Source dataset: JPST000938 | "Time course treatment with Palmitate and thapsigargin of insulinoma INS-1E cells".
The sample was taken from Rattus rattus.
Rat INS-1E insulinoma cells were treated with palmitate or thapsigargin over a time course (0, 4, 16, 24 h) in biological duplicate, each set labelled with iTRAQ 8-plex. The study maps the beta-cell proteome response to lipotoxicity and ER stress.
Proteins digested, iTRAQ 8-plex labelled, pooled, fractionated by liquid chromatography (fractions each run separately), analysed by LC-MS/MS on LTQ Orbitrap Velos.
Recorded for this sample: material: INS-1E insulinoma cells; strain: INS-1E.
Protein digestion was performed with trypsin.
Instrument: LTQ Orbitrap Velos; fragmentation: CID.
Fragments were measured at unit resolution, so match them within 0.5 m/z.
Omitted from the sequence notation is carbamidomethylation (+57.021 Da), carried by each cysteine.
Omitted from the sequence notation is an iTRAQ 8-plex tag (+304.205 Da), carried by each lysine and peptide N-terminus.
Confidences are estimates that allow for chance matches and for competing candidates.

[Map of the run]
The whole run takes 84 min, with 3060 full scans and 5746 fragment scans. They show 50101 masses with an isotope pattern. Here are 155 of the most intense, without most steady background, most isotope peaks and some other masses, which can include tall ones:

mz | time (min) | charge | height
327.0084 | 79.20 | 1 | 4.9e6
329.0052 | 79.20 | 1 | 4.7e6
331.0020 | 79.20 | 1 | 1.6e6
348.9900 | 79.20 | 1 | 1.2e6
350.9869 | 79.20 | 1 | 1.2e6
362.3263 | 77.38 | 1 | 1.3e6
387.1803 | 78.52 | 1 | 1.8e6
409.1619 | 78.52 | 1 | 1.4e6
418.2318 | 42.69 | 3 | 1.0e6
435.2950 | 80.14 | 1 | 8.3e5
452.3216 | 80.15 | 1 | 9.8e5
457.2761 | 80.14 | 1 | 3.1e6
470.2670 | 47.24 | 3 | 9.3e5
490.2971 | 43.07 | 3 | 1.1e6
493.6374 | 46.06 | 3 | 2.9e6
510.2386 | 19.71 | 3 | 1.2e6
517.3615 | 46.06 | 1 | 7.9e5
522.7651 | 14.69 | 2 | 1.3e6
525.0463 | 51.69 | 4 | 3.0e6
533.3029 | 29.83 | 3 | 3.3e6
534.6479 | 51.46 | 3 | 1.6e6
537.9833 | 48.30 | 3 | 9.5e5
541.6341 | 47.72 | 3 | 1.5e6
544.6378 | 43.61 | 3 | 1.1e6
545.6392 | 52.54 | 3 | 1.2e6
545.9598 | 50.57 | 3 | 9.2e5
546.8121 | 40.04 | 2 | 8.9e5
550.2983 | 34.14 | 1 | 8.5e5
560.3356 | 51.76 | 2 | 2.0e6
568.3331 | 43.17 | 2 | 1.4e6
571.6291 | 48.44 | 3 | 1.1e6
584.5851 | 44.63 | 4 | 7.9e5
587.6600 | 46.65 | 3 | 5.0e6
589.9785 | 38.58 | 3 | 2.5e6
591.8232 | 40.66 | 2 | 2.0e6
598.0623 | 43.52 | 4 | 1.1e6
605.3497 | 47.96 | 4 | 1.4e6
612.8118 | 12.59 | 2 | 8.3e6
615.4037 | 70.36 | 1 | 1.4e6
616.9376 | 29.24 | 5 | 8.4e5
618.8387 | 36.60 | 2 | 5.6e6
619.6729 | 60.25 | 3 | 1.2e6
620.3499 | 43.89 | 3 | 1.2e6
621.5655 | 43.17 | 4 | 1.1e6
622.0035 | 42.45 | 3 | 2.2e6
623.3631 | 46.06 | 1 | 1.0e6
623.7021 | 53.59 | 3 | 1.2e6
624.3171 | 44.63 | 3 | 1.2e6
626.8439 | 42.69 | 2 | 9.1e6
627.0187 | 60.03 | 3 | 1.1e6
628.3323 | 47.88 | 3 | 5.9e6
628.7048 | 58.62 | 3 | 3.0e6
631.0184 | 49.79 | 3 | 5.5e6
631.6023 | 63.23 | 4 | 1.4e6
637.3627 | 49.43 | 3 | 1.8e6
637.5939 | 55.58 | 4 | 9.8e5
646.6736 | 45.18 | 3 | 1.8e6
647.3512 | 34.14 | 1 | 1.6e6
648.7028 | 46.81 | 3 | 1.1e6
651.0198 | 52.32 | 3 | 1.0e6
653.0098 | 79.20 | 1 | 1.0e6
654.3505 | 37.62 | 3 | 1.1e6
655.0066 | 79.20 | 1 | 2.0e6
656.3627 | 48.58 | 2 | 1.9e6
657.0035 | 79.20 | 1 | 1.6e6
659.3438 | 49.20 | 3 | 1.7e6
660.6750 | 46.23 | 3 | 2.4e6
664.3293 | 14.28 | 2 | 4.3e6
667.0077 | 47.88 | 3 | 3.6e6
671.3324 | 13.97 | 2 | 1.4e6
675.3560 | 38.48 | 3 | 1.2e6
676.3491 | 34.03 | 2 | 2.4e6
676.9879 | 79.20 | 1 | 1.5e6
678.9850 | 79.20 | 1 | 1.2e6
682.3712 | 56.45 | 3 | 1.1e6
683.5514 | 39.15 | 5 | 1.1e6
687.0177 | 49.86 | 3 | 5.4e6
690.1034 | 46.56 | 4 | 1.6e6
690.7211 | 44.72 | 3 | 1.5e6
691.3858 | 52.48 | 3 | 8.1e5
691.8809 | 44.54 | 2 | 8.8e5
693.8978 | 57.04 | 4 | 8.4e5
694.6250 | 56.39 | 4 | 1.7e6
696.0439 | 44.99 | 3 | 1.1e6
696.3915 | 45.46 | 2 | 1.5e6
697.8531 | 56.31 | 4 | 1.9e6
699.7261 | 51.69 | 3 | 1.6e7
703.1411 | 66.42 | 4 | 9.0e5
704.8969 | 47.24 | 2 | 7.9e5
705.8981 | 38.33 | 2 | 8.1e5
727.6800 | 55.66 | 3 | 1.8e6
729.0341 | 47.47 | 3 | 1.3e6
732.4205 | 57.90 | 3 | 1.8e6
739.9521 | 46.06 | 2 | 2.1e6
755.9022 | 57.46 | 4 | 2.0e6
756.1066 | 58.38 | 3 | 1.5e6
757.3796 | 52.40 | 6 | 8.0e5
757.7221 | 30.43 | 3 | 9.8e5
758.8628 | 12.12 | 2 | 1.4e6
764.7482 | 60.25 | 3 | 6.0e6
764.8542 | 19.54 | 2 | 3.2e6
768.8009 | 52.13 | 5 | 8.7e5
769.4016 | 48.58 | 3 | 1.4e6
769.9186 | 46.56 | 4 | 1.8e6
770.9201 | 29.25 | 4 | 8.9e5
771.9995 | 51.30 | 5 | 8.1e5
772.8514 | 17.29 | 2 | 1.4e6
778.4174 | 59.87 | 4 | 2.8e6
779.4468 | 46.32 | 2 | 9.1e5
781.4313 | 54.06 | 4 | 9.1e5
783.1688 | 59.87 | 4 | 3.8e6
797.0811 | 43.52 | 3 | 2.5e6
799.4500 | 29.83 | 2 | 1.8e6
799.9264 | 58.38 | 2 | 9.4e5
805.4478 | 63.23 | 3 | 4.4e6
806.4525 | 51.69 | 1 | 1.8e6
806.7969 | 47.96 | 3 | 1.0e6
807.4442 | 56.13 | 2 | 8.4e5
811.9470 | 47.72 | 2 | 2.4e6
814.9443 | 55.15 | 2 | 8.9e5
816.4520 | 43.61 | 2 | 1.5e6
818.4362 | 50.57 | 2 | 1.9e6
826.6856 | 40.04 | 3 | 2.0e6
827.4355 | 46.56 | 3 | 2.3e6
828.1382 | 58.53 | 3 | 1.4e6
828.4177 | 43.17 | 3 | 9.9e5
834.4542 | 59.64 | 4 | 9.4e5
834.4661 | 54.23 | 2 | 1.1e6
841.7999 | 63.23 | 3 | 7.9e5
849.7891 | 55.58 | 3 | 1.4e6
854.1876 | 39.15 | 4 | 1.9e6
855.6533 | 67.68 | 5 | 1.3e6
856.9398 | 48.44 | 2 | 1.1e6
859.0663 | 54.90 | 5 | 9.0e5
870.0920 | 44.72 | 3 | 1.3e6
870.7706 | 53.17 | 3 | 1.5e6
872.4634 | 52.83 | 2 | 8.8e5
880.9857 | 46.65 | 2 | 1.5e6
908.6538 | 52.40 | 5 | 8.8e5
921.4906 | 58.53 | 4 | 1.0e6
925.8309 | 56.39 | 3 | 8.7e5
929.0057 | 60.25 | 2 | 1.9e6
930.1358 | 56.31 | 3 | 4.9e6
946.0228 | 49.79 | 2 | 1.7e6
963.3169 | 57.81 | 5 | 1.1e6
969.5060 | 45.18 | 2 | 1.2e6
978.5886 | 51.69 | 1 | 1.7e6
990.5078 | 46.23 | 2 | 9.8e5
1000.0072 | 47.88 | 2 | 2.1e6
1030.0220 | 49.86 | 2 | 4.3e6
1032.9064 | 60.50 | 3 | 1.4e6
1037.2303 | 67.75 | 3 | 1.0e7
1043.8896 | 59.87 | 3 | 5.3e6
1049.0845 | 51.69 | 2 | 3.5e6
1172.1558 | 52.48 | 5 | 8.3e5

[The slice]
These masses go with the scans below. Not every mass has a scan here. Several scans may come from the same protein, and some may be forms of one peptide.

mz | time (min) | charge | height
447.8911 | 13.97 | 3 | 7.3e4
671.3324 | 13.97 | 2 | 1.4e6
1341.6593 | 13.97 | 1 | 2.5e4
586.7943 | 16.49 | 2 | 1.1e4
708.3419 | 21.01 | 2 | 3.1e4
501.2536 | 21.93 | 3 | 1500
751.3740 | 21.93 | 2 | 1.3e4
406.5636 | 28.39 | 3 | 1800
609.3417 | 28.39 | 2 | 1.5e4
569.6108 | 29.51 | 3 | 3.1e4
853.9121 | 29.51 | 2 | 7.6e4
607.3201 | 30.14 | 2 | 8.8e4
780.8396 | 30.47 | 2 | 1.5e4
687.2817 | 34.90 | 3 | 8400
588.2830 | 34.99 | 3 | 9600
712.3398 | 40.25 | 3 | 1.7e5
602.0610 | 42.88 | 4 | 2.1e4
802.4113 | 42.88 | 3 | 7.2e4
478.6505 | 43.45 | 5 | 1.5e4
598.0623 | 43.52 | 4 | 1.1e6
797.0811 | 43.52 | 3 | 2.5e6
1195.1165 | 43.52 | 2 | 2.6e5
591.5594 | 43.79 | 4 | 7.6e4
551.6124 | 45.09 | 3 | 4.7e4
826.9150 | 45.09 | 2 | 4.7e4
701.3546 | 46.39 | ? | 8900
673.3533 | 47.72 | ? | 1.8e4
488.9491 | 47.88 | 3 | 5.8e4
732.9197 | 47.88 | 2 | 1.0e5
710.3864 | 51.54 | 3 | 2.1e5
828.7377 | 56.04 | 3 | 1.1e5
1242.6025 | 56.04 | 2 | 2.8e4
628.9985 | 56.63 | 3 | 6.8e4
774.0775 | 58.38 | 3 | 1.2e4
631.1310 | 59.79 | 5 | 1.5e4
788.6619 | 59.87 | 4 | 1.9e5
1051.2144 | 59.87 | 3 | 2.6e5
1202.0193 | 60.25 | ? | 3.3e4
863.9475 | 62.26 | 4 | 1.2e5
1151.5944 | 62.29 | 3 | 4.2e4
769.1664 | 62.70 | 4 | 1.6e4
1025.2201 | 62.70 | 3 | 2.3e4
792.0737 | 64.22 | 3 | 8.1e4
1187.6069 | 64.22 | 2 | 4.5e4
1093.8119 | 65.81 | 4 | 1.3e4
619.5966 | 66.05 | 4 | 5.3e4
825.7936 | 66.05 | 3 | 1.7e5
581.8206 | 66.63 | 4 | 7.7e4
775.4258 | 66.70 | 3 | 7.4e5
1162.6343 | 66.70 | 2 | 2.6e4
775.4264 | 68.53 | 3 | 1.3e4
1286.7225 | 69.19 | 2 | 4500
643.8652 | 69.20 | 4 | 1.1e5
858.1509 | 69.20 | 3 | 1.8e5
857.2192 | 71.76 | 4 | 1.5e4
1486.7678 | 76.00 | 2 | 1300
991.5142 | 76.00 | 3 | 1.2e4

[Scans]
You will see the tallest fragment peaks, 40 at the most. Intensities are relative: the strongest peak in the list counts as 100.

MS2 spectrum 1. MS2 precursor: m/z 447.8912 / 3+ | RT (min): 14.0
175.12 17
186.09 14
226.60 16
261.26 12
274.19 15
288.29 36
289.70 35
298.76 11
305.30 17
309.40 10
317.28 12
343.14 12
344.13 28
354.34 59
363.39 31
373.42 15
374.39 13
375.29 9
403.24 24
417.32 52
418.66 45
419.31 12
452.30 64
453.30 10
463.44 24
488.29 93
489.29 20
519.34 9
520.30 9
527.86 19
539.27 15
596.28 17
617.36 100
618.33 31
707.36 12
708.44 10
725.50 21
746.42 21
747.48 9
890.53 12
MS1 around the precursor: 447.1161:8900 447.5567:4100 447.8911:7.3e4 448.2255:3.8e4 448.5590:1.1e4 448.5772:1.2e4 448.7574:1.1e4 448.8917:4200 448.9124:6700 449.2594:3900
Proposed sequence: M(+15.99)SGEEAEIR
Assignment confidence: 99%
Protein: ATP-dependent RNA helicase A (Dhx9, A0A8I6ABZ7, Rattus norvegicus)
Annotated peaks:
175.12 y1
288.29 y2
309.40 y5 2+
354.34 b4-H2O 2+
363.39 b4 2+
417.32 y3
418.66 b5-H2O 2+
452.30 b1
453.30 b1 13C
463.44 b6 2+
488.29 y4
489.29 y4 13C
527.86 b7 2+
539.27 b2
596.28 b3
617.36 y5
618.33 y5 13C
707.36 b4-H2O
725.50 b4
746.42 y6
747.48 y6 13C
890.53 y8

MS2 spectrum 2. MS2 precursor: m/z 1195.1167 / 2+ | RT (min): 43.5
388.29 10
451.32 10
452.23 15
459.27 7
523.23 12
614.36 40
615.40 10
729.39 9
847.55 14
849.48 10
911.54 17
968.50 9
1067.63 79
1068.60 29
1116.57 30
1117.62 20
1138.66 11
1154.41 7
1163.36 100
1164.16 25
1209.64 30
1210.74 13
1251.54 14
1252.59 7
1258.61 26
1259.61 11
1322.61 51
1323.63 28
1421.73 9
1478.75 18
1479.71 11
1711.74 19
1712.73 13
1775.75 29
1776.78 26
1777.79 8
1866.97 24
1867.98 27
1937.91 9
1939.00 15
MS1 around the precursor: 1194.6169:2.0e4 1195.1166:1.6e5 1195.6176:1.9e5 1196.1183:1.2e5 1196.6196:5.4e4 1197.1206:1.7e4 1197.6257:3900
Proposed sequence: M(+15.99)APYQGPDAAPGALDYK
Assignment confidence: 99%
Protein: Alpha-actinin-4 (Actn4, Q9QXQ0, Rattus norvegicus)
Annotated peaks:
451.32 y1
452.23 b1
523.23 b2
614.36 y2
615.40 y2 13C
729.39 y3
911.54 b5
968.50 b6
1067.63 y7
1068.60 y7 13C
1138.66 y8
1209.64 y9
1210.74 y9 13C
1251.54 b9
1252.59 b9 13C
1322.61 b10
1323.63 b10 13C
1421.73 y11
1478.75 y12
1479.71 y12 13C
1775.75 b15
1776.78 b15 13C
1866.97 y15
1867.98 y15 13C
1937.91 y16
1939.00 b16

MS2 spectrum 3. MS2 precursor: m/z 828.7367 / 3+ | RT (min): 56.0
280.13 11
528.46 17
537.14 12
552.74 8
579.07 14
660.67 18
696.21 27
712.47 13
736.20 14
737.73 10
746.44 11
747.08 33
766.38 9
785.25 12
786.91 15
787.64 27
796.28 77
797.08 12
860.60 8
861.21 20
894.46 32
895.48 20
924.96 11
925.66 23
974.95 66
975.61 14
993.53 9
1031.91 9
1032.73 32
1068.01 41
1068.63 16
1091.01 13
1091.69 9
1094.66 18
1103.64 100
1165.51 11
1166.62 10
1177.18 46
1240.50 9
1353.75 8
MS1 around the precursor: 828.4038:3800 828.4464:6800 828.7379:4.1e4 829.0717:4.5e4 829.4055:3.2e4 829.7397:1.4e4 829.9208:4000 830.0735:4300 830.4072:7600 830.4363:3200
Proposed sequence: SRGFGFVTYATVEEVDAAM(+15.99)N
Assignment confidence: 99%
Protein: Heterogeneous nuclear ribonucleoprotein A1 (Hnrnpa1, P04256, Rattus norvegicus)
Annotated peaks:
280.13 y2
528.46 b7 2+
537.14 y5
579.07 b8 2+
660.67 b9 2+
696.21 b10 2+
737.73 b11-H2O 2+
746.44 b11 2+
786.91 b12-H2O 2+
796.28 b12 2+
860.60 b13 2+
894.46 y8
895.48 y8 13C
924.96 b14 2+
974.95 b15 2+
975.61 y9-H2O
993.53 y9
1031.91 b16 2+
1068.01 b17 2+
1165.51 y11
1166.62 y11 13C

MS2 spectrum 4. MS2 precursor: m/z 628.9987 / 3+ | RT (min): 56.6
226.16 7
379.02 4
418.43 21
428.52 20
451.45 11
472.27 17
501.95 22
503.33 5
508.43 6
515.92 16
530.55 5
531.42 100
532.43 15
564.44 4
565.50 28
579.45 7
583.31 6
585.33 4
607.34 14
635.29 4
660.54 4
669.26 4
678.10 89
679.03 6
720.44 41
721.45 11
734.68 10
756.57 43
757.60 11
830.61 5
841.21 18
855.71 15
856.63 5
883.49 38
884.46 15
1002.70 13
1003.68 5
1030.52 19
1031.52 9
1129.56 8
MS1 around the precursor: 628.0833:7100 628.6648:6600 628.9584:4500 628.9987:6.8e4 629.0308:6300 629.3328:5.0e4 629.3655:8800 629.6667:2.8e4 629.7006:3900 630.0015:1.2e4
Proposed sequence: LLPQVM(+15.99)YLD(-18.01)GYDR
Assignment confidence: 45%
Runners-up: LLPQVM(+15.99)YLDGYD(-18.01)R (45%); other (10%)
Localization is not certain.
Protein: Acidic leucine-rich nuclear phosphoprotein 32 family member A (Anp32a, P49911, Rattus norvegicus)
Annotated peaks (best match):
418.43 b1
428.52 b5 2+
501.95 b6 2+
515.92 y8 2+
531.42 b2
532.43 b2 13C
565.50 y9 2+
583.31 b7 2+
607.34 y5
678.10 y11 2+
720.44 y6
721.45 y6 13C
734.68 y12 2+
756.57 b4
757.60 b4 13C
855.71 b5
856.63 b5 13C
883.49 y7
884.46 y7 13C
1002.70 b6
1003.68 b6 13C
1030.52 y8
1031.52 y8 13C
1129.56 y9

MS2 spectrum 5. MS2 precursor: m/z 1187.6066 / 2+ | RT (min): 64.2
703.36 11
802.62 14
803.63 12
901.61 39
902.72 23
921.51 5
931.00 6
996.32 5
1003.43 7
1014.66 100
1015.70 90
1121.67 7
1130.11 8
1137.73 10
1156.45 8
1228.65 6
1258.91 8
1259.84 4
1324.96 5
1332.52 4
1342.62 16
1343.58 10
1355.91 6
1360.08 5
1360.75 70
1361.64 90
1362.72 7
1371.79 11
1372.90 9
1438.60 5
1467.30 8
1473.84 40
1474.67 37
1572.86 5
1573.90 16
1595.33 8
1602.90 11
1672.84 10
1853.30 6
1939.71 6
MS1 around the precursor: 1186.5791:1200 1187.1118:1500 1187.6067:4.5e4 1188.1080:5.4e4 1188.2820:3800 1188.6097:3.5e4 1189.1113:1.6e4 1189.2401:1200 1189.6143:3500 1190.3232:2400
Proposed sequence: GNVQVVIPFLTESYSSSQD
Assignment confidence: 90%
Protein: Ubiquitin-like modifier-activating enzyme 1 (Uba1, Q5U300, Rattus norvegicus)
Annotated peaks:
703.36 b4
802.62 b5
901.61 b6
902.72 b6 13C
1003.43 y9
1014.66 b7
1258.91 b9
1259.84 b9 13C
1342.62 y12-H2O
1343.58 y12-H2O 13C
1360.75 y12
1371.79 b10
1372.90 b10 13C
1473.84 y13
1474.67 y13 13C
1572.86 y14

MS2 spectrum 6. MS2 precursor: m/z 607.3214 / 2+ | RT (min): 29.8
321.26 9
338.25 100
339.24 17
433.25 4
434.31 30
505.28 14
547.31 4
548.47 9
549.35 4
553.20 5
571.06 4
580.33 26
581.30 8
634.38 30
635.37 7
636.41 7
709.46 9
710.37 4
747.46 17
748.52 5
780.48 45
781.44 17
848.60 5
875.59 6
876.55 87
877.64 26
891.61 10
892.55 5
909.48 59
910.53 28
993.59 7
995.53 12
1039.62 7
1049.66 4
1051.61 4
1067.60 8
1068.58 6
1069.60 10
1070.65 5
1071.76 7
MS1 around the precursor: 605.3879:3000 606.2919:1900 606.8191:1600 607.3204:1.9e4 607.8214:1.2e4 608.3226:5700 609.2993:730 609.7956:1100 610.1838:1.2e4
Proposed sequence: EAEIEYR
Assignment confidence: 99%
Protein: Proton-coupled zinc antiporter SLC30A9, mitochondrial (Slc30a9, A0A8I5ZUD8, Rattus norvegicus)
Annotated peaks:
321.26 y2-NH3
338.25 y2
434.31 b1
505.28 b2
580.33 y4
581.30 y4 13C
634.38 b3
635.37 b3 13C
709.46 y5
710.37 y5 13C
747.46 b4
748.52 b4 13C
780.48 y6
781.44 y6 13C
848.60 a5
876.55 b5
877.64 b5 13C
1039.62 b6

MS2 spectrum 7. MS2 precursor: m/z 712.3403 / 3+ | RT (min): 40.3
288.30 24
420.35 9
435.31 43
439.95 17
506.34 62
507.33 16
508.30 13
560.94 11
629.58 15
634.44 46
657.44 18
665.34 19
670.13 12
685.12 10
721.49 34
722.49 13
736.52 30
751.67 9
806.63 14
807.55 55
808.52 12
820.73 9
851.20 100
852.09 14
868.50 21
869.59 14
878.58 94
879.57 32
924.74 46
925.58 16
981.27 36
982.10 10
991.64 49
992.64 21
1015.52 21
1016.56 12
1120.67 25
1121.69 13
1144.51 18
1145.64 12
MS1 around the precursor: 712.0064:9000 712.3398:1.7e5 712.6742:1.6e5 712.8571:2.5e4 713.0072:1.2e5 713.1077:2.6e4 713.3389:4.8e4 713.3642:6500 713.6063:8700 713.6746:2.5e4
Proposed sequence: DTSGAAALEM(+31.99)MSQAM(+15.99)IR
Assignment confidence: 75%
Runners-up: DTSGAAALEMM(+31.99)SQAM(+15.99)IR (15%)
Localization is not certain.
Protein: RNA polymerase II-associated factor 1 homolog (Paf1, Q4V886, Rattus norvegicus)
Annotated peaks (best match):
288.30 y2
420.35 b1
435.31 y3
439.95 b7 2+
506.34 y4
507.33 y4 13C
560.94 b9 2+
629.58 y10 2+
634.44 y5
721.49 y6
722.49 y6 13C
751.67 b12 2+
806.63 b13-H2O 2+
807.55 b6
808.52 b6 13C
851.20 b14 2+
878.58 b7
879.57 b7 13C
924.74 b15 2+
981.27 b16 2+
991.64 b8
992.64 b8 13C
1015.52 y8
1016.56 y8 13C
1120.67 b9
1121.69 b9 13C
1144.51 y9
1145.64 y9 13C

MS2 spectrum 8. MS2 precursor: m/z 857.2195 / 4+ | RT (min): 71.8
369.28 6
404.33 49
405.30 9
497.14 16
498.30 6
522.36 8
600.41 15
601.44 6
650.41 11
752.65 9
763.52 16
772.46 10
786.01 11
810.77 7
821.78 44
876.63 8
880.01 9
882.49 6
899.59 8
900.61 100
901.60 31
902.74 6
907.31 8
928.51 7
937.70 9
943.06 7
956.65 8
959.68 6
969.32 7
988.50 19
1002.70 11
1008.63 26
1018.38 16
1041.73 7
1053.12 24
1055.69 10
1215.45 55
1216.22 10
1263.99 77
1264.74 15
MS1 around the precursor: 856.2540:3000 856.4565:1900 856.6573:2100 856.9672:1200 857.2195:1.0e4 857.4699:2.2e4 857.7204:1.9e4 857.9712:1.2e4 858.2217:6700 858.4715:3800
Proposed sequence: VPVGDQPPDIEYQIKDM(+15.99)ILQFISR
Assignment confidence: 90%
Protein: Isoform 2 of Dynamin-2 (Dnm2, P39052-2, Rattus norvegicus) (or a close relative)
Annotated peaks:
404.33 b1
405.30 b1 13C
522.36 y4
600.41 b3
601.44 b3 13C
650.41 y5
763.52 y6
772.46 b5
786.01 y10 2+
810.77 y17 3+
876.63 y7
882.49 b6-H2O
900.61 b6
901.60 b6 13C
928.51 b14 2+
943.06 y21 3+
988.50 y13 2+
1008.63 y23 3+
1215.45 y17 2+
1263.99 y18 2+

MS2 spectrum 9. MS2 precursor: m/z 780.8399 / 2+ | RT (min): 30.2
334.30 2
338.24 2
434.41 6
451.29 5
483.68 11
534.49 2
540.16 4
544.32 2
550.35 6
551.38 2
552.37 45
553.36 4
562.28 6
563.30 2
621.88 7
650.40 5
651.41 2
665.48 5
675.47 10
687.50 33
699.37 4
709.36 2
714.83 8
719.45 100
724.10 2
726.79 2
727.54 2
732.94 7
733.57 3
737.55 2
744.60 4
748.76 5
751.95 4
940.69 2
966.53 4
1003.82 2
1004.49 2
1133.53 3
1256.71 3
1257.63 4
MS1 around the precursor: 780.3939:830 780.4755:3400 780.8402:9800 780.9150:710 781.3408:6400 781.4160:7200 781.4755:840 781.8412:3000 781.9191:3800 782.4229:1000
Proposed sequence: no peptide assigned

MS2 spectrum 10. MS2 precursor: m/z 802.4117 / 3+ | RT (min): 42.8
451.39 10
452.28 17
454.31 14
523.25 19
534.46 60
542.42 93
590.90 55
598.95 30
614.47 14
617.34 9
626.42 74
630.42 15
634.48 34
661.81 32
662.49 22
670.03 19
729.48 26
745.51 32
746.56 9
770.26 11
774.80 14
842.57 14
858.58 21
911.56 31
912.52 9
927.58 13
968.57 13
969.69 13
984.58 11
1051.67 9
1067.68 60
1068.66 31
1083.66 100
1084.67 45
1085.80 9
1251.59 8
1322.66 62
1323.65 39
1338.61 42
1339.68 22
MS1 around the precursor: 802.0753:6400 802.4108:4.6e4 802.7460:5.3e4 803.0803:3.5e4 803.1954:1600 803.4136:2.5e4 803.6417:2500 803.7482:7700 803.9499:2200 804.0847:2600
Compared with scan 2, the neutral mass is about 15.99 Da heavier. The peaks in common include that scan's y1, y2, y3 and y7. Shifted by that mass: that scan's b5 to 927.58, b6 to 984.58, b10 to 1338.61.
Proposed sequence: M(+31.99)APYQGPDAAPGALDYK
Assignment confidence: 85%
Runners-up: other (15%)
Protein: Alpha-actinin-4 (Actn4, Q9QXQ0, Rattus norvegicus)
Annotated peaks:
451.39 y1
534.46 y7 2+
598.95 b8 2+
614.47 y2
634.48 b9 2+
670.03 b10 2+
729.48 y3
842.57 y4
927.58 b5
969.69 y16 2+
984.58 b6
1067.68 y7
1068.66 y7 13C
1338.61 b10
1339.68 b10 13C

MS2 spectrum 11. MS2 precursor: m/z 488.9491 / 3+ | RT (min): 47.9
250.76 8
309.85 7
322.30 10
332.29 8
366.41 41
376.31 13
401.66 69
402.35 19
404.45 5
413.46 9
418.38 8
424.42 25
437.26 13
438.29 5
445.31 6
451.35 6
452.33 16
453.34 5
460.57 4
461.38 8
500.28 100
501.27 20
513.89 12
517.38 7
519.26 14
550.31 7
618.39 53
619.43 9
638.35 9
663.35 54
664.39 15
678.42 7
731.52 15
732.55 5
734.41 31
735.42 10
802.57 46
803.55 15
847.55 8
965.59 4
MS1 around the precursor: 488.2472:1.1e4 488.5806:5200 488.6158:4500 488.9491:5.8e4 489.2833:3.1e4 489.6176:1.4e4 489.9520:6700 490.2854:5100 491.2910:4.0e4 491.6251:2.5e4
Proposed sequence: DVVLAYPEVR
Assignment confidence: 99%
Protein: ATP-dependent RNA helicase A (Dhx9, A0A8I6ABZ7, Rattus norvegicus)
Annotated peaks:
250.76 y4 2+
332.29 y5 2+
366.41 b4 2+
401.66 b5 2+
424.42 y7 2+
500.28 y4
519.26 b2
618.39 b3
619.43 b3 13C
663.35 y5
664.39 y5 13C
731.52 b4
732.55 b4 13C
734.41 y6
735.42 y6 13C
802.57 b5
803.55 b5 13C
847.55 y7
965.59 b6

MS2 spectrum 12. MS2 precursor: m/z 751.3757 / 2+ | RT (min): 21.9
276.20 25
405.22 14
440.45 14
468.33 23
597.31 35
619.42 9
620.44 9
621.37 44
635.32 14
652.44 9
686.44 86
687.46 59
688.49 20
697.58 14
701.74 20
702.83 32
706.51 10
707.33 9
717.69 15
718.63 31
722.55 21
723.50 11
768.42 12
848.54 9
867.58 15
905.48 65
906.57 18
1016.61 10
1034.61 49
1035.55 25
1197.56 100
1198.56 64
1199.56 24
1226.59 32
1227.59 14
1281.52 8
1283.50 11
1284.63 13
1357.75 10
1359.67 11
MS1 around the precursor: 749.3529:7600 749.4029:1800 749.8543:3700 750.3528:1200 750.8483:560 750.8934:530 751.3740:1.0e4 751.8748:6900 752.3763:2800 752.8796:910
Proposed sequence: YEGNVTEETR
Assignment confidence: 99%
Protein: DEAH-box helicase 37 (Dhx37, A0ABK0LZ73, Rattus norvegicus)
Annotated peaks:
276.20 y2
405.22 y3
440.45 a1
468.33 b1
597.31 b2
635.32 y5
768.42 b4
848.54 y7
867.58 b5
905.48 y8
906.57 y8 13C
1034.61 y9
1035.55 y9 13C
1226.59 b8
1227.59 b8 13C

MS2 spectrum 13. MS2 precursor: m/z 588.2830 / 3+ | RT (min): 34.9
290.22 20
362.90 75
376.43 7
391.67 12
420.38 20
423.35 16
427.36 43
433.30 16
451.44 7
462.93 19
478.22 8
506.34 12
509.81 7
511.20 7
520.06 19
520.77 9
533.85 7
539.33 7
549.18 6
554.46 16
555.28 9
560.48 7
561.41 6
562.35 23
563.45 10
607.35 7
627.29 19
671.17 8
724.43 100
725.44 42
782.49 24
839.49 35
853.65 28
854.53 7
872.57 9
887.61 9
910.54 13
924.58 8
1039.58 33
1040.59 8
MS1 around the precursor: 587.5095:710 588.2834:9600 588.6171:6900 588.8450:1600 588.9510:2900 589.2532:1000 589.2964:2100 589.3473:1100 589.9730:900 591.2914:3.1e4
Proposed sequence: QEYGAADPGFTM(+15.99)R
Assignment confidence: 99%
Protein: Leucine rich repeats and calponin homology domain containing 2 (Lrch2, A0ABK0LZI9, Rattus norvegicus)
Annotated peaks:
362.90 y6 2+
420.38 y7 2+
423.35 y3
427.36 b5 2+
433.30 b1
462.93 b6 2+
520.06 y10 2+
562.35 b2
563.45 b2 13C
627.29 y5
671.17 b10 2+
724.43 y6
782.49 b4
839.49 y7
853.65 b5
854.53 b5 13C
910.54 y8
924.58 b6
1039.58 b7
1040.59 b7 13C

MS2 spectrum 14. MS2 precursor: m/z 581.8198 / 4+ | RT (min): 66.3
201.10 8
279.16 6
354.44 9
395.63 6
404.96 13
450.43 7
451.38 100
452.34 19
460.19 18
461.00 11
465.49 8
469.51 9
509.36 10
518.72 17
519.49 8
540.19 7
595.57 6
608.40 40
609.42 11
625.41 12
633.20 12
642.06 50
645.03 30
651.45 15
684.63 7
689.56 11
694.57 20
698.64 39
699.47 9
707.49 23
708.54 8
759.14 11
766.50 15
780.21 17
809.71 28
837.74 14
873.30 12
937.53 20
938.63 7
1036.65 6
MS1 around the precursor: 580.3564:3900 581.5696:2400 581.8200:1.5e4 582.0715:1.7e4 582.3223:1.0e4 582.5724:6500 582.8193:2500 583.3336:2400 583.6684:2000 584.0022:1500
Proposed sequence: FGVVTEVVM(+15.99)IYDAEK
Assignment confidence: 99%
Protein: DAZ associated protein 1 (Dazap1, A0A8I6ANV1, Rattus norvegicus)
Annotated peaks:
354.44 b4 2+
404.96 b5 2+
451.38 y1
465.49 y5 2+
469.51 b6 2+
509.36 b2
518.72 b7 2+
595.57 y7 2+
608.40 b3
609.42 b3 13C
642.06 b9 2+
645.03 y8 2+
651.45 y3
689.56 b10-H2O 2+ or b4-H2O
694.57 y9 2+
698.64 b10 2+
707.49 b4
708.54 b4 13C
759.14 y10 2+
766.50 y4
780.21 b11 2+
809.71 y11 2+
837.74 b12 2+
873.30 b13 2+
937.53 b6 or b14 2+
1036.65 b7

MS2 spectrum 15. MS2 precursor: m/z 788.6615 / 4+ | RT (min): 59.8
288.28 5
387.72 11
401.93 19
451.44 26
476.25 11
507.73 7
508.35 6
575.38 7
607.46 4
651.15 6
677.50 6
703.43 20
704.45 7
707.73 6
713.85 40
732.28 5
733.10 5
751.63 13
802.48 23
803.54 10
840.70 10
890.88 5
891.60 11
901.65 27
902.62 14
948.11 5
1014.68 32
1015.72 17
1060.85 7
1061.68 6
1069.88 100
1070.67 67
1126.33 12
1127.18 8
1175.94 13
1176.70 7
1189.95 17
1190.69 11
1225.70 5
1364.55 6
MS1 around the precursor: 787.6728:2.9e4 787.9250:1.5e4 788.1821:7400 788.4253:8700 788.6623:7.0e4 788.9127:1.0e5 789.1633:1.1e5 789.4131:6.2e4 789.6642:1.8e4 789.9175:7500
Compared with scan 5, this peptide measures about 777.42 Da heavier. Recurring here: scan 5's b4, b5, b6 and b7.
Proposed sequence: GNVQVVIPFLTESYSSSQDPPEK with a sodium ion in place of a proton (+21.982 Da) (unlocalised)
Assignment confidence: 90%
Protein: Ubiquitin-like modifier-activating enzyme 1 (Uba1, Q5U300, Rattus norvegicus)
Annotated peaks:
288.28 b3 2+
387.72 y4 2+
401.93 b5 2+
451.44 y1
476.25 b2
575.38 b3
607.46 y8 2+
677.50 y3
703.43 b4
704.45 b4 13C
732.28 y10 2+
802.48 b5
803.54 b5 13C
840.70 y12 2+
890.88 y13 2+
901.65 b6
902.62 b6 13C
1014.68 b7
1015.72 b7 13C
1069.88 y16 2+
1126.33 y17 2+
1175.94 y18 2+
1189.95 b19 2+

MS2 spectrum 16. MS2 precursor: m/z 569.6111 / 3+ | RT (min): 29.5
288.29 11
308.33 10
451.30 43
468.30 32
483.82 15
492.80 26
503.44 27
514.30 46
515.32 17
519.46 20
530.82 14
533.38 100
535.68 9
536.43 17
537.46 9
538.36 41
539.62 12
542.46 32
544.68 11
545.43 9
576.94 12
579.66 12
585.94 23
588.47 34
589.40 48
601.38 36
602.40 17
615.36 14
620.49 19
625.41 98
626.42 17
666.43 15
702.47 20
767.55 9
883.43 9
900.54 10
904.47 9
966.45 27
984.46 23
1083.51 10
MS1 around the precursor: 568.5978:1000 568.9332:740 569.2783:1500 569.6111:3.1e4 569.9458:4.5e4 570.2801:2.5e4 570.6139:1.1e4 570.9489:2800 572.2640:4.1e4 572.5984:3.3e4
Proposed sequence: YM(+15.99)SSDTTSPELR
Assignment confidence: 99%
Protein: Paired amphipathic helix protein Sin3a (Sin3a, D3ZBP2, Rattus norvegicus)
Annotated peaks:
288.29 y2
308.33 b2 2+
468.30 b1
503.44 y9 2+ or b6 2+
514.30 y4
515.32 y4 13C
588.47 b8-H2O 2+
601.38 y5
602.40 y5 13C
615.36 b2
620.49 y11 2+
702.47 y6 or b3
904.47 b5

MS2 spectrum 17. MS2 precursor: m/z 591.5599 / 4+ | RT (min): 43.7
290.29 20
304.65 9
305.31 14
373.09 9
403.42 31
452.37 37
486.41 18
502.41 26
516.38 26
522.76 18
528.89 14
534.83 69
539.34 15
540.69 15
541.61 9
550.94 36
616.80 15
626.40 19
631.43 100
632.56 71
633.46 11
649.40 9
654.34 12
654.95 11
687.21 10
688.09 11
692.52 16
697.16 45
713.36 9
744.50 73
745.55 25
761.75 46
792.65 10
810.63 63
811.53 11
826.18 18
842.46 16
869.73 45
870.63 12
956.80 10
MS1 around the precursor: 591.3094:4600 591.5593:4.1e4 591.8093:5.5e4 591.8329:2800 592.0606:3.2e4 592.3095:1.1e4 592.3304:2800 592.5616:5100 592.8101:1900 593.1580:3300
Proposed sequence: M(+15.99)SSSEEESKIDLLDR
Assignment confidence: 99%
Protein: Tyrosine--tRNA ligase, cytoplasmic (Yars1, Q4KM49, Rattus norvegicus)
Annotated peaks:
290.29 y2
403.42 y3
452.37 b1
516.38 y4
539.34 b2
550.94 b7 2+
626.40 b3
631.43 y5
688.09 y9-H2O 2+
697.16 y9 2+
713.36 b4
744.50 y6
745.55 y6 13C
761.75 y10 2+
810.63 b9 2+
826.18 y11 2+
842.46 b5
869.73 y12 2+
956.80 y14 2+

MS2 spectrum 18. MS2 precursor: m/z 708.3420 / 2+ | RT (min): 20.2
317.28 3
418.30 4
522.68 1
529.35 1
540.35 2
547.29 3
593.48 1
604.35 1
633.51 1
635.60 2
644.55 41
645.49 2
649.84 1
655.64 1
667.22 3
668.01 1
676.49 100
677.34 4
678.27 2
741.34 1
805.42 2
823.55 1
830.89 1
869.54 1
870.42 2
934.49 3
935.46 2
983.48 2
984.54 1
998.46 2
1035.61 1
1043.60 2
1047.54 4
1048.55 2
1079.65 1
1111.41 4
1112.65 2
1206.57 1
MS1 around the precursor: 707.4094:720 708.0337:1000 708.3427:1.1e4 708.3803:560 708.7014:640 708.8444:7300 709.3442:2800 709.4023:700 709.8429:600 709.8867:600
Proposed sequence: LEM(+15.99)EM(+15.99)EAAR
Assignment confidence: 95%
Protein: Non-POU domain-containing octamer-binding protein (Nono, Q5FVM4, Rattus norvegicus)
Annotated peaks:
317.28 y3
418.30 b1
547.29 b2
676.49 b3-H2O
677.34 b3-H2O 13C
998.46 y8

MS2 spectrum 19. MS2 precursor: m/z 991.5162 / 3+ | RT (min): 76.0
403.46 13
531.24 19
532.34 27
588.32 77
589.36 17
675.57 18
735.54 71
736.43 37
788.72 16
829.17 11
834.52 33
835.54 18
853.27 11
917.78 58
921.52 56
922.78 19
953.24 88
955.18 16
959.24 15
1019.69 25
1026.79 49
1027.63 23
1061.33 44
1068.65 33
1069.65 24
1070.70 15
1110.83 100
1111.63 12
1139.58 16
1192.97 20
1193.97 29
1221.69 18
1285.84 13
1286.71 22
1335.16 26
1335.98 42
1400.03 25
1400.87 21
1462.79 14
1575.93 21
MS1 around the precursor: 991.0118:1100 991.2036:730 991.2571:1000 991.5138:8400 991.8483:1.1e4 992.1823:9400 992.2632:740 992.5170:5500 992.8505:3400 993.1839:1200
Proposed sequence: NLPQYVSNELLEEAFSVFGQVER
Assignment confidence: 99%
Protein: Non-POU domain-containing octamer-binding protein (Nono, Q5FVM4, Rattus norvegicus)
Annotated peaks:
403.46 y3
531.24 y4
532.34 b2
588.32 y5
589.36 y5 13C
675.57 b9 2+
735.54 y6
736.43 y6 13C
788.72 b11 2+
834.52 y7
835.54 y7 13C
853.27 b12 2+
917.78 b13 2+
921.52 y8
953.24 b14 2+
1019.69 b6
1026.79 b15 2+
1061.33 b16-H2O 2+
1068.65 y9
1069.65 y9 13C
1110.83 b17-H2O 2+
1139.58 y10
1192.97 b18 2+
1285.84 b20 2+
1335.16 b21 2+
1400.03 b22 2+
1462.79 b10
1575.93 b11

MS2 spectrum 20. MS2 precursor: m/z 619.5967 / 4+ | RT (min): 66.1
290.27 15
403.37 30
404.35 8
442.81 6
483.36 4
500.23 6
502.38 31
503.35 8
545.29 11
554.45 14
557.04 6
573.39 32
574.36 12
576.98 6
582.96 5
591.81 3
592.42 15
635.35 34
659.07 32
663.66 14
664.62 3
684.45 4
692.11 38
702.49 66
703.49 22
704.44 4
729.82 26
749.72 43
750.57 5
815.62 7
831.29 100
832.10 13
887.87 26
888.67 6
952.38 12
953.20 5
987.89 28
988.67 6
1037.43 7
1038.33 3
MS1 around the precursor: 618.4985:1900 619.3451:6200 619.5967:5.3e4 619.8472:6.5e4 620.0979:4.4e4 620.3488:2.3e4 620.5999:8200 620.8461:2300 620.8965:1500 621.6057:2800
Proposed sequence: LKDFNVGDYIEAVLDR
Assignment confidence: 99%
Protein: Glycogen phosphorylase, brain form (Pygb, P53534, Rattus norvegicus)
Annotated peaks:
290.27 y2
403.37 y3
404.35 y3 13C
483.36 b3 2+
502.38 y4
503.35 y4 13C
557.04 b4 2+
573.39 y5
574.36 y5 13C
663.66 b6 2+
684.45 y6-H2O
692.11 b7 2+
702.49 y6
703.49 y6 13C
749.72 b8 2+
815.62 y7
831.29 b9 2+
887.87 b10 2+
952.38 b11 2+
987.89 b12 2+
1037.43 b13 2+

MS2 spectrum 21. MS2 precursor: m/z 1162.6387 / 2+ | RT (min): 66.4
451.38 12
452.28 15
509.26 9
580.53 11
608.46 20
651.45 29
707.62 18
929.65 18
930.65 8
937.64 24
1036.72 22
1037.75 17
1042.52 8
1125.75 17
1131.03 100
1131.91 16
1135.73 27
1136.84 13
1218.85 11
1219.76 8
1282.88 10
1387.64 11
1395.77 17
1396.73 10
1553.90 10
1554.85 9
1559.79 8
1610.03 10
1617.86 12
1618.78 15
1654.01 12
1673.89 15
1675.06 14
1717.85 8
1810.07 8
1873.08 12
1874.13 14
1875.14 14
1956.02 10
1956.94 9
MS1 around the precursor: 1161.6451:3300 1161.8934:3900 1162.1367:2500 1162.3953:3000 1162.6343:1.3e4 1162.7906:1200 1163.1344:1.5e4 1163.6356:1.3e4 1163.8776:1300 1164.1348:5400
The same neutral mass as scan 14, in a different charge state and at about the same time. Shared peaks include that scan's b2, b3, b4, b7, y1 and y3.
Proposed sequence: FGVVTEVVM(+15.99)IYDAEK
Assignment confidence: 99%
Protein: DAZ associated protein 1 (Dazap1, A0A8I6ANV1, Rattus norvegicus)
Annotated peaks:
451.38 y1
452.28 b1
509.26 b2
580.53 y2 or a3
608.46 b3
651.45 y3
707.62 b4
929.65 y5
930.65 y5 13C
937.64 b6
1036.72 b7
1037.75 b7 13C
1042.52 y6
1135.73 b8
1136.84 b8 13C
1282.88 b9
1387.64 y9
1395.77 b10
1396.73 b10 13C
1617.86 y11
1618.78 y11 13C
1673.89 b12
1675.06 b12 13C
1873.08 y14

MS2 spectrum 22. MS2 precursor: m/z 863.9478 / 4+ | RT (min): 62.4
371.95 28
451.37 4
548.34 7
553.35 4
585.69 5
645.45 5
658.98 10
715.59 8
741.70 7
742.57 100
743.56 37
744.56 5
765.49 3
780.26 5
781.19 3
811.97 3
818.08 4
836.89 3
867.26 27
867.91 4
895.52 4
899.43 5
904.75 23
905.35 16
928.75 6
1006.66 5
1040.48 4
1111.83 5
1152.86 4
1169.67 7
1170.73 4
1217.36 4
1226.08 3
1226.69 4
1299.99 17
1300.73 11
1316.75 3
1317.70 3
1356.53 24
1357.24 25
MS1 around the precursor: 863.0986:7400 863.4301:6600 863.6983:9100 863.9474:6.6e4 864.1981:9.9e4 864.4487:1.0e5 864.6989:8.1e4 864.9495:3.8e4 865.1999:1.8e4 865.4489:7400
Proposed sequence: TFPVQEYFLEDCIQM(+15.99)TQFIPPPK
Assignment confidence: 90%
Protein: ATP-dependent RNA helicase A (Dhx9, A0A8I6ABZ7, Rattus norvegicus)
Annotated peaks:
371.95 y4 2+
451.37 y1
548.34 y2
553.35 b2
645.45 y3
658.98 b8 2+
742.57 y4
743.56 y4 13C
1006.66 b6
1169.67 b7
1170.73 b7 13C
1226.08 b17 2+
1299.99 b18 2+
1316.75 b8
1317.70 b8 13C
1356.53 b19 2+

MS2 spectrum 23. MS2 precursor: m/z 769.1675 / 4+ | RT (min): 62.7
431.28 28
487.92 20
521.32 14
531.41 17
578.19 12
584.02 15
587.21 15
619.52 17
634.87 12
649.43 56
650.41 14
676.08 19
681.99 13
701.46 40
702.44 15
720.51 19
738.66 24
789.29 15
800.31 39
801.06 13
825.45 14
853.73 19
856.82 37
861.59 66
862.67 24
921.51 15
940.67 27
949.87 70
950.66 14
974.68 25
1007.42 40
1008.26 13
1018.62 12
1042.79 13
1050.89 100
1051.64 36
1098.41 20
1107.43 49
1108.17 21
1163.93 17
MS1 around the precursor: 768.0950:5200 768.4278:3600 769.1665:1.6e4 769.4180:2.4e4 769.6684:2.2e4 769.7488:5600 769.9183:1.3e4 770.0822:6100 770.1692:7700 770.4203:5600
Proposed sequence: TDQVLLSDGEITFLANHTLNGEILR
Assignment confidence: 99%
Protein: Guanine nucleotide exchange factor C9orf72 homolog (C9orf72, Q66HC3, Rattus norvegicus)
Annotated peaks:
521.32 b2
584.02 y10 2+
619.52 y11 2+
649.43 b3
650.41 b3 13C
676.08 y12 2+
701.46 y6
702.44 y6 13C
720.51 a4
738.66 y20 3+ or b11 2+
789.29 b12 2+
800.31 y14 2+
853.73 b13-H2O 2+
856.82 y15 2+
861.59 b5
940.67 y17-H2O 2+
949.87 y17 2+
974.68 b6
1007.42 y18 2+
1050.89 y19 2+
1107.43 y20 2+
1163.93 y21 2+

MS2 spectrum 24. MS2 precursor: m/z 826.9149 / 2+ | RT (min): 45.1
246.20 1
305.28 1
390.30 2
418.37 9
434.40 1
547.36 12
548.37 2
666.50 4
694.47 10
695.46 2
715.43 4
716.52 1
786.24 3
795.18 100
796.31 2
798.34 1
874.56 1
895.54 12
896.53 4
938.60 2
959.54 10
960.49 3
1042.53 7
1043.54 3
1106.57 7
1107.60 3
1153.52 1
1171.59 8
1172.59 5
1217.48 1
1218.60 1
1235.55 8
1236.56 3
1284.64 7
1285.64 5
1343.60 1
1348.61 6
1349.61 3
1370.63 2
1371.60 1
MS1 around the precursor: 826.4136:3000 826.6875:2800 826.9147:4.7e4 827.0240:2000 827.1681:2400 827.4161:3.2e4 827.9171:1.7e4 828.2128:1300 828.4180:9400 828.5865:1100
Proposed sequence: IEFPM(+15.99)PNEEAR
Assignment confidence: 99%
Protein: 26S proteasome regulatory subunit 6A (Psmc3, Q63569, Rattus norvegicus)
Annotated peaks:
246.20 y2
418.37 b1
547.36 b2
548.37 b2 13C
666.50 a3
694.47 b3
695.46 b3 13C
715.43 y6
716.52 y6 13C
938.60 b5
959.54 y8
960.49 y8 13C
1106.57 y9
1107.60 y9 13C
1235.55 y10
1236.56 y10 13C

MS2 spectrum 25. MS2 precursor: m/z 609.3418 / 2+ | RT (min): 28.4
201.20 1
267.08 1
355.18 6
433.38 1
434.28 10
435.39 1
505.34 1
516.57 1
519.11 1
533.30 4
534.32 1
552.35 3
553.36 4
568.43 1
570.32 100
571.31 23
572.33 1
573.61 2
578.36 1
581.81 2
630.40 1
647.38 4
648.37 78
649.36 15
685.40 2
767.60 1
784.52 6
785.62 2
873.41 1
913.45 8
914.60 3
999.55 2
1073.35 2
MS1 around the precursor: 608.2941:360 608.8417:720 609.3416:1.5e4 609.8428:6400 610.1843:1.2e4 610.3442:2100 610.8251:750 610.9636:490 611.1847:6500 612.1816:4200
Proposed sequence: EVDPQGLR
Assignment confidence: 99%
Protein: Isoform 2 of Dynamin-2 (Dnm2, P39052-2, Rattus norvegicus) (or a close relative)
Annotated peaks:
434.28 b1
435.39 b1 13C
533.30 b2
534.32 b2 13C
552.35 y5-H2O
553.36 y5-NH3
570.32 y5
571.31 y5 13C
630.40 b3-H2O
648.37 b3
649.36 b3 13C
784.52 y7
785.62 y7 13C
913.45 b6-NH3
914.60 b6-NH3 13C

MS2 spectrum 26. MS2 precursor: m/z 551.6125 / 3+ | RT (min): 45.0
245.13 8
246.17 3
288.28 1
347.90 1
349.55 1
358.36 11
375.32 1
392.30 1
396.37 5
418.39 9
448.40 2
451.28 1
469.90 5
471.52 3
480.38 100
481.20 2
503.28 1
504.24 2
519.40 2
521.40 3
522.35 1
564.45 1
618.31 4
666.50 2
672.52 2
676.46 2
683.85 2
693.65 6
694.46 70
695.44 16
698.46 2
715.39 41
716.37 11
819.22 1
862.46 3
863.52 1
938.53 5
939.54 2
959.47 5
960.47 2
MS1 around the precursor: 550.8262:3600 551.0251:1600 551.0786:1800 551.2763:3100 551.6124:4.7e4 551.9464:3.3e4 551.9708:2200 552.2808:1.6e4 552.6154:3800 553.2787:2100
Same neutral mass as scan 24, at another charge and at about the same time. Shared peaks include that scan's b1, b3, b5, y6 and y8.
Proposed sequence: IEFPM(+15.99)PNEEAR
Assignment confidence: 99%
Protein: 26S proteasome regulatory subunit 6A (Psmc3, Q63569, Rattus norvegicus)
Annotated peaks:
358.36 y6 2+
396.37 b4 2+
418.39 b1
469.90 b5 2+
480.38 y8 2+
504.24 y4
694.46 b3
695.44 b3 13C
715.39 y6
716.37 y6 13C
862.46 y7
863.52 y7 13C
938.53 b5
939.54 b5 13C
959.47 y8
960.47 y8 13C

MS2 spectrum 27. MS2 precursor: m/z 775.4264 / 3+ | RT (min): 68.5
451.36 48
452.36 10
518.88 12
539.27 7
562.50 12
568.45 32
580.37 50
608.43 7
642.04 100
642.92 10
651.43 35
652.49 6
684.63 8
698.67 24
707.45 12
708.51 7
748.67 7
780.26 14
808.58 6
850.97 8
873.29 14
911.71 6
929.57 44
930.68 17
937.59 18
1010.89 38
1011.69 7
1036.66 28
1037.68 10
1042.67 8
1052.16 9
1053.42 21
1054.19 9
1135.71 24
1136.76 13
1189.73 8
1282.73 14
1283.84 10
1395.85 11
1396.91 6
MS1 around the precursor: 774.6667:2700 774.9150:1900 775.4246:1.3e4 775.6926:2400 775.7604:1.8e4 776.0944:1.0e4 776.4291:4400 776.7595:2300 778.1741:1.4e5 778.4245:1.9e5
The same neutral mass as scan 21, at another charge, but 2 min later. Shared peaks include that scan's b7, b8, b9, b10, y1, y3, y5 and y6.
Proposed sequence: FGVVTEVVM(+15.99)IYDAEK
Assignment confidence: 99%
Protein: DAZ associated protein 1 (Dazap1, A0A8I6ANV1, Rattus norvegicus)
Annotated peaks:
451.36 y1
518.88 b7 2+
568.45 b8 2+
580.37 y2
608.43 b3
642.04 b9 2+
651.43 y3
652.49 y3 13C
698.67 b10 2+
707.45 b4
708.51 b4 13C
780.26 b11 2+
808.58 b5
873.29 b13 2+
929.57 y5
930.68 y5 13C
937.59 b6 or b14 2+
1036.66 b7
1037.68 b7 13C
1042.67 y6
1135.71 b8
1136.76 b8 13C
1189.73 y7
1282.73 b9
1283.84 b9 13C
1395.85 b10
1396.91 b10 13C

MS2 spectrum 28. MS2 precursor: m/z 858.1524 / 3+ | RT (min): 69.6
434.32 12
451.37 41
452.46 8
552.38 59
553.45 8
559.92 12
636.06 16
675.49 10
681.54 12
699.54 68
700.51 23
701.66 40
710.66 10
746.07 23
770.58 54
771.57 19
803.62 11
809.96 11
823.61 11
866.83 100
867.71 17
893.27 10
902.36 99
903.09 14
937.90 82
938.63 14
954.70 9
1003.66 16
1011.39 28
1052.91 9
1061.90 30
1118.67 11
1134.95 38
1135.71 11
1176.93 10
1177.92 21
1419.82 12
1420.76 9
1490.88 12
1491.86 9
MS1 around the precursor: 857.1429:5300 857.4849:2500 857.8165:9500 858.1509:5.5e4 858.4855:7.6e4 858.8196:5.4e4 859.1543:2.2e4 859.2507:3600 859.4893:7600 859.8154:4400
Proposed sequence: ELQQSLDSTLAQLAAFTK
Assignment confidence: 99%
Protein: Golgin B1 (Golgb1, G3V6A8, Rattus norvegicus)
Annotated peaks:
434.32 b1
451.37 y1
452.46 y1 13C
552.38 y2
553.45 y2 13C
559.92 b7 2+
675.49 b3
681.54 y3-H2O
699.54 y3
700.51 y3 13C
701.66 b10-H2O 2+
710.66 b10 2+
746.07 b11 2+
770.58 y4
771.57 y4 13C
803.62 b4
809.96 b12 2+
823.61 y5-H2O
866.83 b13 2+
893.27 b14-H2O 2+
902.36 b14 2+
937.90 b15 2+
954.70 y6
1003.66 b6
1011.39 b16 2+
1052.91 b17-H2O 2+
1061.90 b17 2+
1118.67 b7
1419.82 b10
1420.76 b10 13C
1490.88 b11
1491.86 b11 13C

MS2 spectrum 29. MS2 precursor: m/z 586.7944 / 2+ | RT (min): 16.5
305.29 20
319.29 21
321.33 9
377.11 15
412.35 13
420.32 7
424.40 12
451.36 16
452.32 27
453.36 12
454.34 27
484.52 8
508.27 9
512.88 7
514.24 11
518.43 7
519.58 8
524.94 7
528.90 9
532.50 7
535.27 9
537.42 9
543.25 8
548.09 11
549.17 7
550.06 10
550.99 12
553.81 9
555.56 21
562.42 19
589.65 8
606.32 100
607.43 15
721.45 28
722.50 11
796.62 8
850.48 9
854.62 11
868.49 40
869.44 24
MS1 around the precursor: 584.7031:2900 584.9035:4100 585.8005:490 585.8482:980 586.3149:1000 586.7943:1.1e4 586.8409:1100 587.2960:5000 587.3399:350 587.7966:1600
Proposed sequence: FDGTEGSR
Assignment confidence: 95%
Protein: La ribonucleoprotein 1, translational regulator (Larp1, A0A8I6GJC3, Rattus norvegicus)
Annotated peaks:
319.29 y3
424.40 a1
452.32 b1
532.50 y5-NH3
606.32 y6
607.43 y6 13C
721.45 y7
722.50 y7 13C
854.62 b5

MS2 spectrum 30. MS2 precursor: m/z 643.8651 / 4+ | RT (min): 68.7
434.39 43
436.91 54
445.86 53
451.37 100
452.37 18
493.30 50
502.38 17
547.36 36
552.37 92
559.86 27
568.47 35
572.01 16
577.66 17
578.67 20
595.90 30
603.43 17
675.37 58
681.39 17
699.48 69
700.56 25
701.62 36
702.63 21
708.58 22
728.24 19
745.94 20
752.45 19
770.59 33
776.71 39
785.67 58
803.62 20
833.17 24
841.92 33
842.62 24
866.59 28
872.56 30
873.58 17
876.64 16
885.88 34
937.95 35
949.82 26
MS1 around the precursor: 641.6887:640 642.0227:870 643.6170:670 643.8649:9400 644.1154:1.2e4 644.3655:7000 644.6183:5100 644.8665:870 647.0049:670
The same neutral mass as scan 28, in a different charge state. Shared peaks include that scan's b4, b11 2+, b13 2+, b15 2+, y1, y2, y3 and y4.
Proposed sequence: ELQQSLDSTLAQLAAFTK
Assignment confidence: 99%
Protein: Golgin B1 (Golgb1, G3V6A8, Rattus norvegicus)
Annotated peaks:
434.39 b1
451.37 y1
452.37 y1 13C
547.36 b2
552.37 y2
577.66 y8 2+
675.37 b3
681.39 y3-H2O
699.48 y3
700.56 y3 13C
701.62 b10-H2O 2+
728.24 y11 2+
745.94 b11 2+
752.45 y4-H2O
770.59 y4
785.67 y12 2+
803.62 b4
841.92 y13 2+
866.59 b13 2+
872.56 b5-H2O
873.58 b5-H2O 13C
885.88 y14 2+
937.95 b15 2+
949.82 y15 2+

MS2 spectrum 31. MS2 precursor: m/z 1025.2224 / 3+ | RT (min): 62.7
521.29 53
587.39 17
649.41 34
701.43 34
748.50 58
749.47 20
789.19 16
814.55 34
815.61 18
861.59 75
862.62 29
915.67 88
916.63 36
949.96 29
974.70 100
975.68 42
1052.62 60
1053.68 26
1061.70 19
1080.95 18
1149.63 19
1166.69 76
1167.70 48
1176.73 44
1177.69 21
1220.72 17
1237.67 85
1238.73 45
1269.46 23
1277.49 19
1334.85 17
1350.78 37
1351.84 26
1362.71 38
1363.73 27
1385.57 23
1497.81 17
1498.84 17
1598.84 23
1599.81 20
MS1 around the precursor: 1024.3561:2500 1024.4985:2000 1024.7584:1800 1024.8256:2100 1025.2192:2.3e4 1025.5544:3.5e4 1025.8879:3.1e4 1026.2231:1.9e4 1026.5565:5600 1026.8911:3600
Same neutral mass as scan 23, in a different charge state and at about the same time. The peaks in common include scan 23's b2, b3, b5, b6, b12 2+, y6 and y17 2+.
Proposed sequence: TDQVLLSDGEITFLANHTLNGEILR
Assignment confidence: 99%
Protein: Guanine nucleotide exchange factor C9orf72 homolog (C9orf72, Q66HC3, Rattus norvegicus)
Annotated peaks:
521.29 b2
587.39 y5
649.41 b3
701.43 y6
748.50 b4
789.19 b12 2+
814.55 y7
815.61 y7 13C
861.59 b5
915.67 y8
916.63 y8 13C
949.96 y17 2+
974.70 b6
975.68 b6 13C
1052.62 y9
1053.68 y9 13C
1061.70 b7
1149.63 y10-NH3
1166.69 y10
1167.70 y10 13C
1176.73 b8
1177.69 b8 13C
1220.72 y11-NH3
1237.67 y11
1238.73 y11 13C
1277.49 y23 2+
1334.85 y24 2+
1350.78 y12
1351.84 y12 13C
1362.71 b10
1363.73 b10 13C
1497.81 y13
1498.84 y13 13C
1598.84 y14
1599.81 y14 13C

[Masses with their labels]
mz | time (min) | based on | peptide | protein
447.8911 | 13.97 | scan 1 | M(+15.99)SGEEAEIR | Dhx9
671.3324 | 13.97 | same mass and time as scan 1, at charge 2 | M(+15.99)SGEEAEIR | Dhx9
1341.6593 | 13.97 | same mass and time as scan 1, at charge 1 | M(+15.99)SGEEAEIR | Dhx9
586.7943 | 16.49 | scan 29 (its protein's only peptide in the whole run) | FDGTEGSR | Larp1 (rests on one peptide)
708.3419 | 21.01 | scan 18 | LEM(+15.99)EM(+15.99)EAAR | Nono
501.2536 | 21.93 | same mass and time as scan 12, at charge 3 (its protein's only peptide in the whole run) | YEGNVTEETR | Dhx37 (rests on one peptide)
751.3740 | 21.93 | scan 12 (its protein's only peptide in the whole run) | YEGNVTEETR | Dhx37 (rests on one peptide)
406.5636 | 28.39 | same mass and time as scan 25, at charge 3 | EVDPQGLR | Dnm2 (or a close relative)
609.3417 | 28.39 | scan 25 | EVDPQGLR | Dnm2 (or a close relative)
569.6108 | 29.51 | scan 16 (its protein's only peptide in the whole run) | YM(+15.99)SSDTTSPELR | Sin3a (rests on one peptide)
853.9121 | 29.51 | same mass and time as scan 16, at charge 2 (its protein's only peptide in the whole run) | YM(+15.99)SSDTTSPELR | Sin3a (rests on one peptide)
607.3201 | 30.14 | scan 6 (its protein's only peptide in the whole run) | EAEIEYR | Slc30a9 (rests on one peptide)
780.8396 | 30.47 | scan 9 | unassigned | -
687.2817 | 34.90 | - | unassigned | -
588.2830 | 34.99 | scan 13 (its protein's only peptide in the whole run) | QEYGAADPGFTM(+15.99)R | Lrch2 (rests on one peptide)
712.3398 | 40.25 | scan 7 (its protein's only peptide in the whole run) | DTSGAAALEM(+31.99)MSQAM(+15.99)IR (site uncertain) | Paf1 (rests on one peptide)
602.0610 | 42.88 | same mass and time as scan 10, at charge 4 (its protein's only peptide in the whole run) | M(+31.99)APYQGPDAAPGALDYK | Actn4 (rests on one peptide)
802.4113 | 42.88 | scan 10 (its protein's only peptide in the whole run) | M(+31.99)APYQGPDAAPGALDYK | Actn4 (rests on one peptide)
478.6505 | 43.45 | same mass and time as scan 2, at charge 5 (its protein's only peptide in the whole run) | M(+15.99)APYQGPDAAPGALDYK | Actn4 (rests on one peptide)
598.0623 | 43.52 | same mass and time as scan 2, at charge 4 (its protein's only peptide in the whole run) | M(+15.99)APYQGPDAAPGALDYK | Actn4 (rests on one peptide)
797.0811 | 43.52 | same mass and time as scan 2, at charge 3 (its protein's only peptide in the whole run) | M(+15.99)APYQGPDAAPGALDYK | Actn4 (rests on one peptide)
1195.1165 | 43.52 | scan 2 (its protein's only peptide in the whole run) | M(+15.99)APYQGPDAAPGALDYK | Actn4 (rests on one peptide)
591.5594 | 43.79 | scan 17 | M(+15.99)SSSEEESKIDLLDR | Yars1
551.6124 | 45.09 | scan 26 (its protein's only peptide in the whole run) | IEFPM(+15.99)PNEEAR | Psmc3 (rests on one peptide)
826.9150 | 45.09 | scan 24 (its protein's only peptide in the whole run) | IEFPM(+15.99)PNEEAR | Psmc3 (rests on one peptide)
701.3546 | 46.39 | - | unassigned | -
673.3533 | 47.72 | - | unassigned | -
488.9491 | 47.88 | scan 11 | DVVLAYPEVR | Dhx9
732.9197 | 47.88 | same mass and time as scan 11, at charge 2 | DVVLAYPEVR | Dhx9
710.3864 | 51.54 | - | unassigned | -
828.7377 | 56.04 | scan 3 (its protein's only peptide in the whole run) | SRGFGFVTYATVEEVDAAM(+15.99)N | Hnrnpa1 (rests on one peptide)
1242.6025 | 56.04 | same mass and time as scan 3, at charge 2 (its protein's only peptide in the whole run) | SRGFGFVTYATVEEVDAAM(+15.99)N | Hnrnpa1 (rests on one peptide)
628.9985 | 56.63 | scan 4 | LLPQVM(+15.99)YLD(-18.01)GYDR (site uncertain) | Anp32a
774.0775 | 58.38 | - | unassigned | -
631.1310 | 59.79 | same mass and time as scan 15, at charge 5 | GNVQVVIPFLTESYSSSQDPPEK, carrying a sodium ion in place of a proton (+21.982 Da) at an undetermined site | Uba1
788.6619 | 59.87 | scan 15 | GNVQVVIPFLTESYSSSQDPPEK + a sodium ion in place of a proton (+21.982 Da) (site open) | Uba1
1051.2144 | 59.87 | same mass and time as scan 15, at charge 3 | GNVQVVIPFLTESYSSSQDPPEK plus a sodium ion in place of a proton (+21.982 Da), site not determined | Uba1
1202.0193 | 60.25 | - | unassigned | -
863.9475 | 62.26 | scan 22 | TFPVQEYFLEDCIQM(+15.99)TQFIPPPK | Dhx9
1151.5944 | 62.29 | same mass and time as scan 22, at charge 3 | TFPVQEYFLEDCIQM(+15.99)TQFIPPPK | Dhx9
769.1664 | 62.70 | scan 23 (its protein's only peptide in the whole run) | TDQVLLSDGEITFLANHTLNGEILR | C9orf72 (rests on one peptide)
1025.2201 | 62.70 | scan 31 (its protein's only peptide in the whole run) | TDQVLLSDGEITFLANHTLNGEILR | C9orf72 (rests on one peptide)
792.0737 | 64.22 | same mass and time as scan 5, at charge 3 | GNVQVVIPFLTESYSSSQD | Uba1
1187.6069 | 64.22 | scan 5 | GNVQVVIPFLTESYSSSQD | Uba1
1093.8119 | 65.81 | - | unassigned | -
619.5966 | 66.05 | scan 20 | LKDFNVGDYIEAVLDR | Pygb
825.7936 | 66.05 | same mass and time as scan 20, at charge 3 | LKDFNVGDYIEAVLDR | Pygb
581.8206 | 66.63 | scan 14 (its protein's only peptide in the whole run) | FGVVTEVVM(+15.99)IYDAEK | Dazap1 (rests on one peptide)
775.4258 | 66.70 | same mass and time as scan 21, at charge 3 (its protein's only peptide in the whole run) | FGVVTEVVM(+15.99)IYDAEK | Dazap1 (rests on one peptide)
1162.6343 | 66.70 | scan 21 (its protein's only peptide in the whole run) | FGVVTEVVM(+15.99)IYDAEK | Dazap1 (rests on one peptide)
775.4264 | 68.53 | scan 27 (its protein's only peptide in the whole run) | FGVVTEVVM(+15.99)IYDAEK | Dazap1 (rests on one peptide)
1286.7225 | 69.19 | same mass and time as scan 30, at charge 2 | ELQQSLDSTLAQLAAFTK | Golgb1
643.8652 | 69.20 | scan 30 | ELQQSLDSTLAQLAAFTK | Golgb1
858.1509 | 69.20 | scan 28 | ELQQSLDSTLAQLAAFTK | Golgb1
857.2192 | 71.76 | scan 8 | VPVGDQPPDIEYQIKDM(+15.99)ILQFISR | Dnm2 (or a close relative)
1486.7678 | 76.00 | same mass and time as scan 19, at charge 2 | NLPQYVSNELLEEAFSVFGQVER | Nono
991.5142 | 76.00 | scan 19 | NLPQYVSNELLEEAFSVFGQVER | Nono

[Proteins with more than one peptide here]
- Scans 1, 11 and 22: 3 peptides of ATP-dependent RNA helicase A (Dhx9, A0A8I6ABZ7, Rattus norvegicus). These scans cover residues 532-541, 570-592 and 933-941 of its 1392 residues.
- Scans 5 and 15: 2 peptides of Ubiquitin-like modifier-activating enzyme 1 (Uba1, Q5U300, Rattus norvegicus). These scans cover residues 605-627 of its 1058 residues.
- Scans 8 and 25: 2 peptides of Isoform 2 of Dynamin-2 (Dnm2, P39052-2, Rattus norvegicus). These scans cover residues 143-166 and 192-199 of its 870 residues. Each could also come from a close relative.
- Scans 18 and 19: 2 peptides of Non-POU domain-containing octamer-binding protein (Nono, Q5FVM4, Rattus norvegicus). These scans cover residues 159-181 and 301-309 of its 476 residues.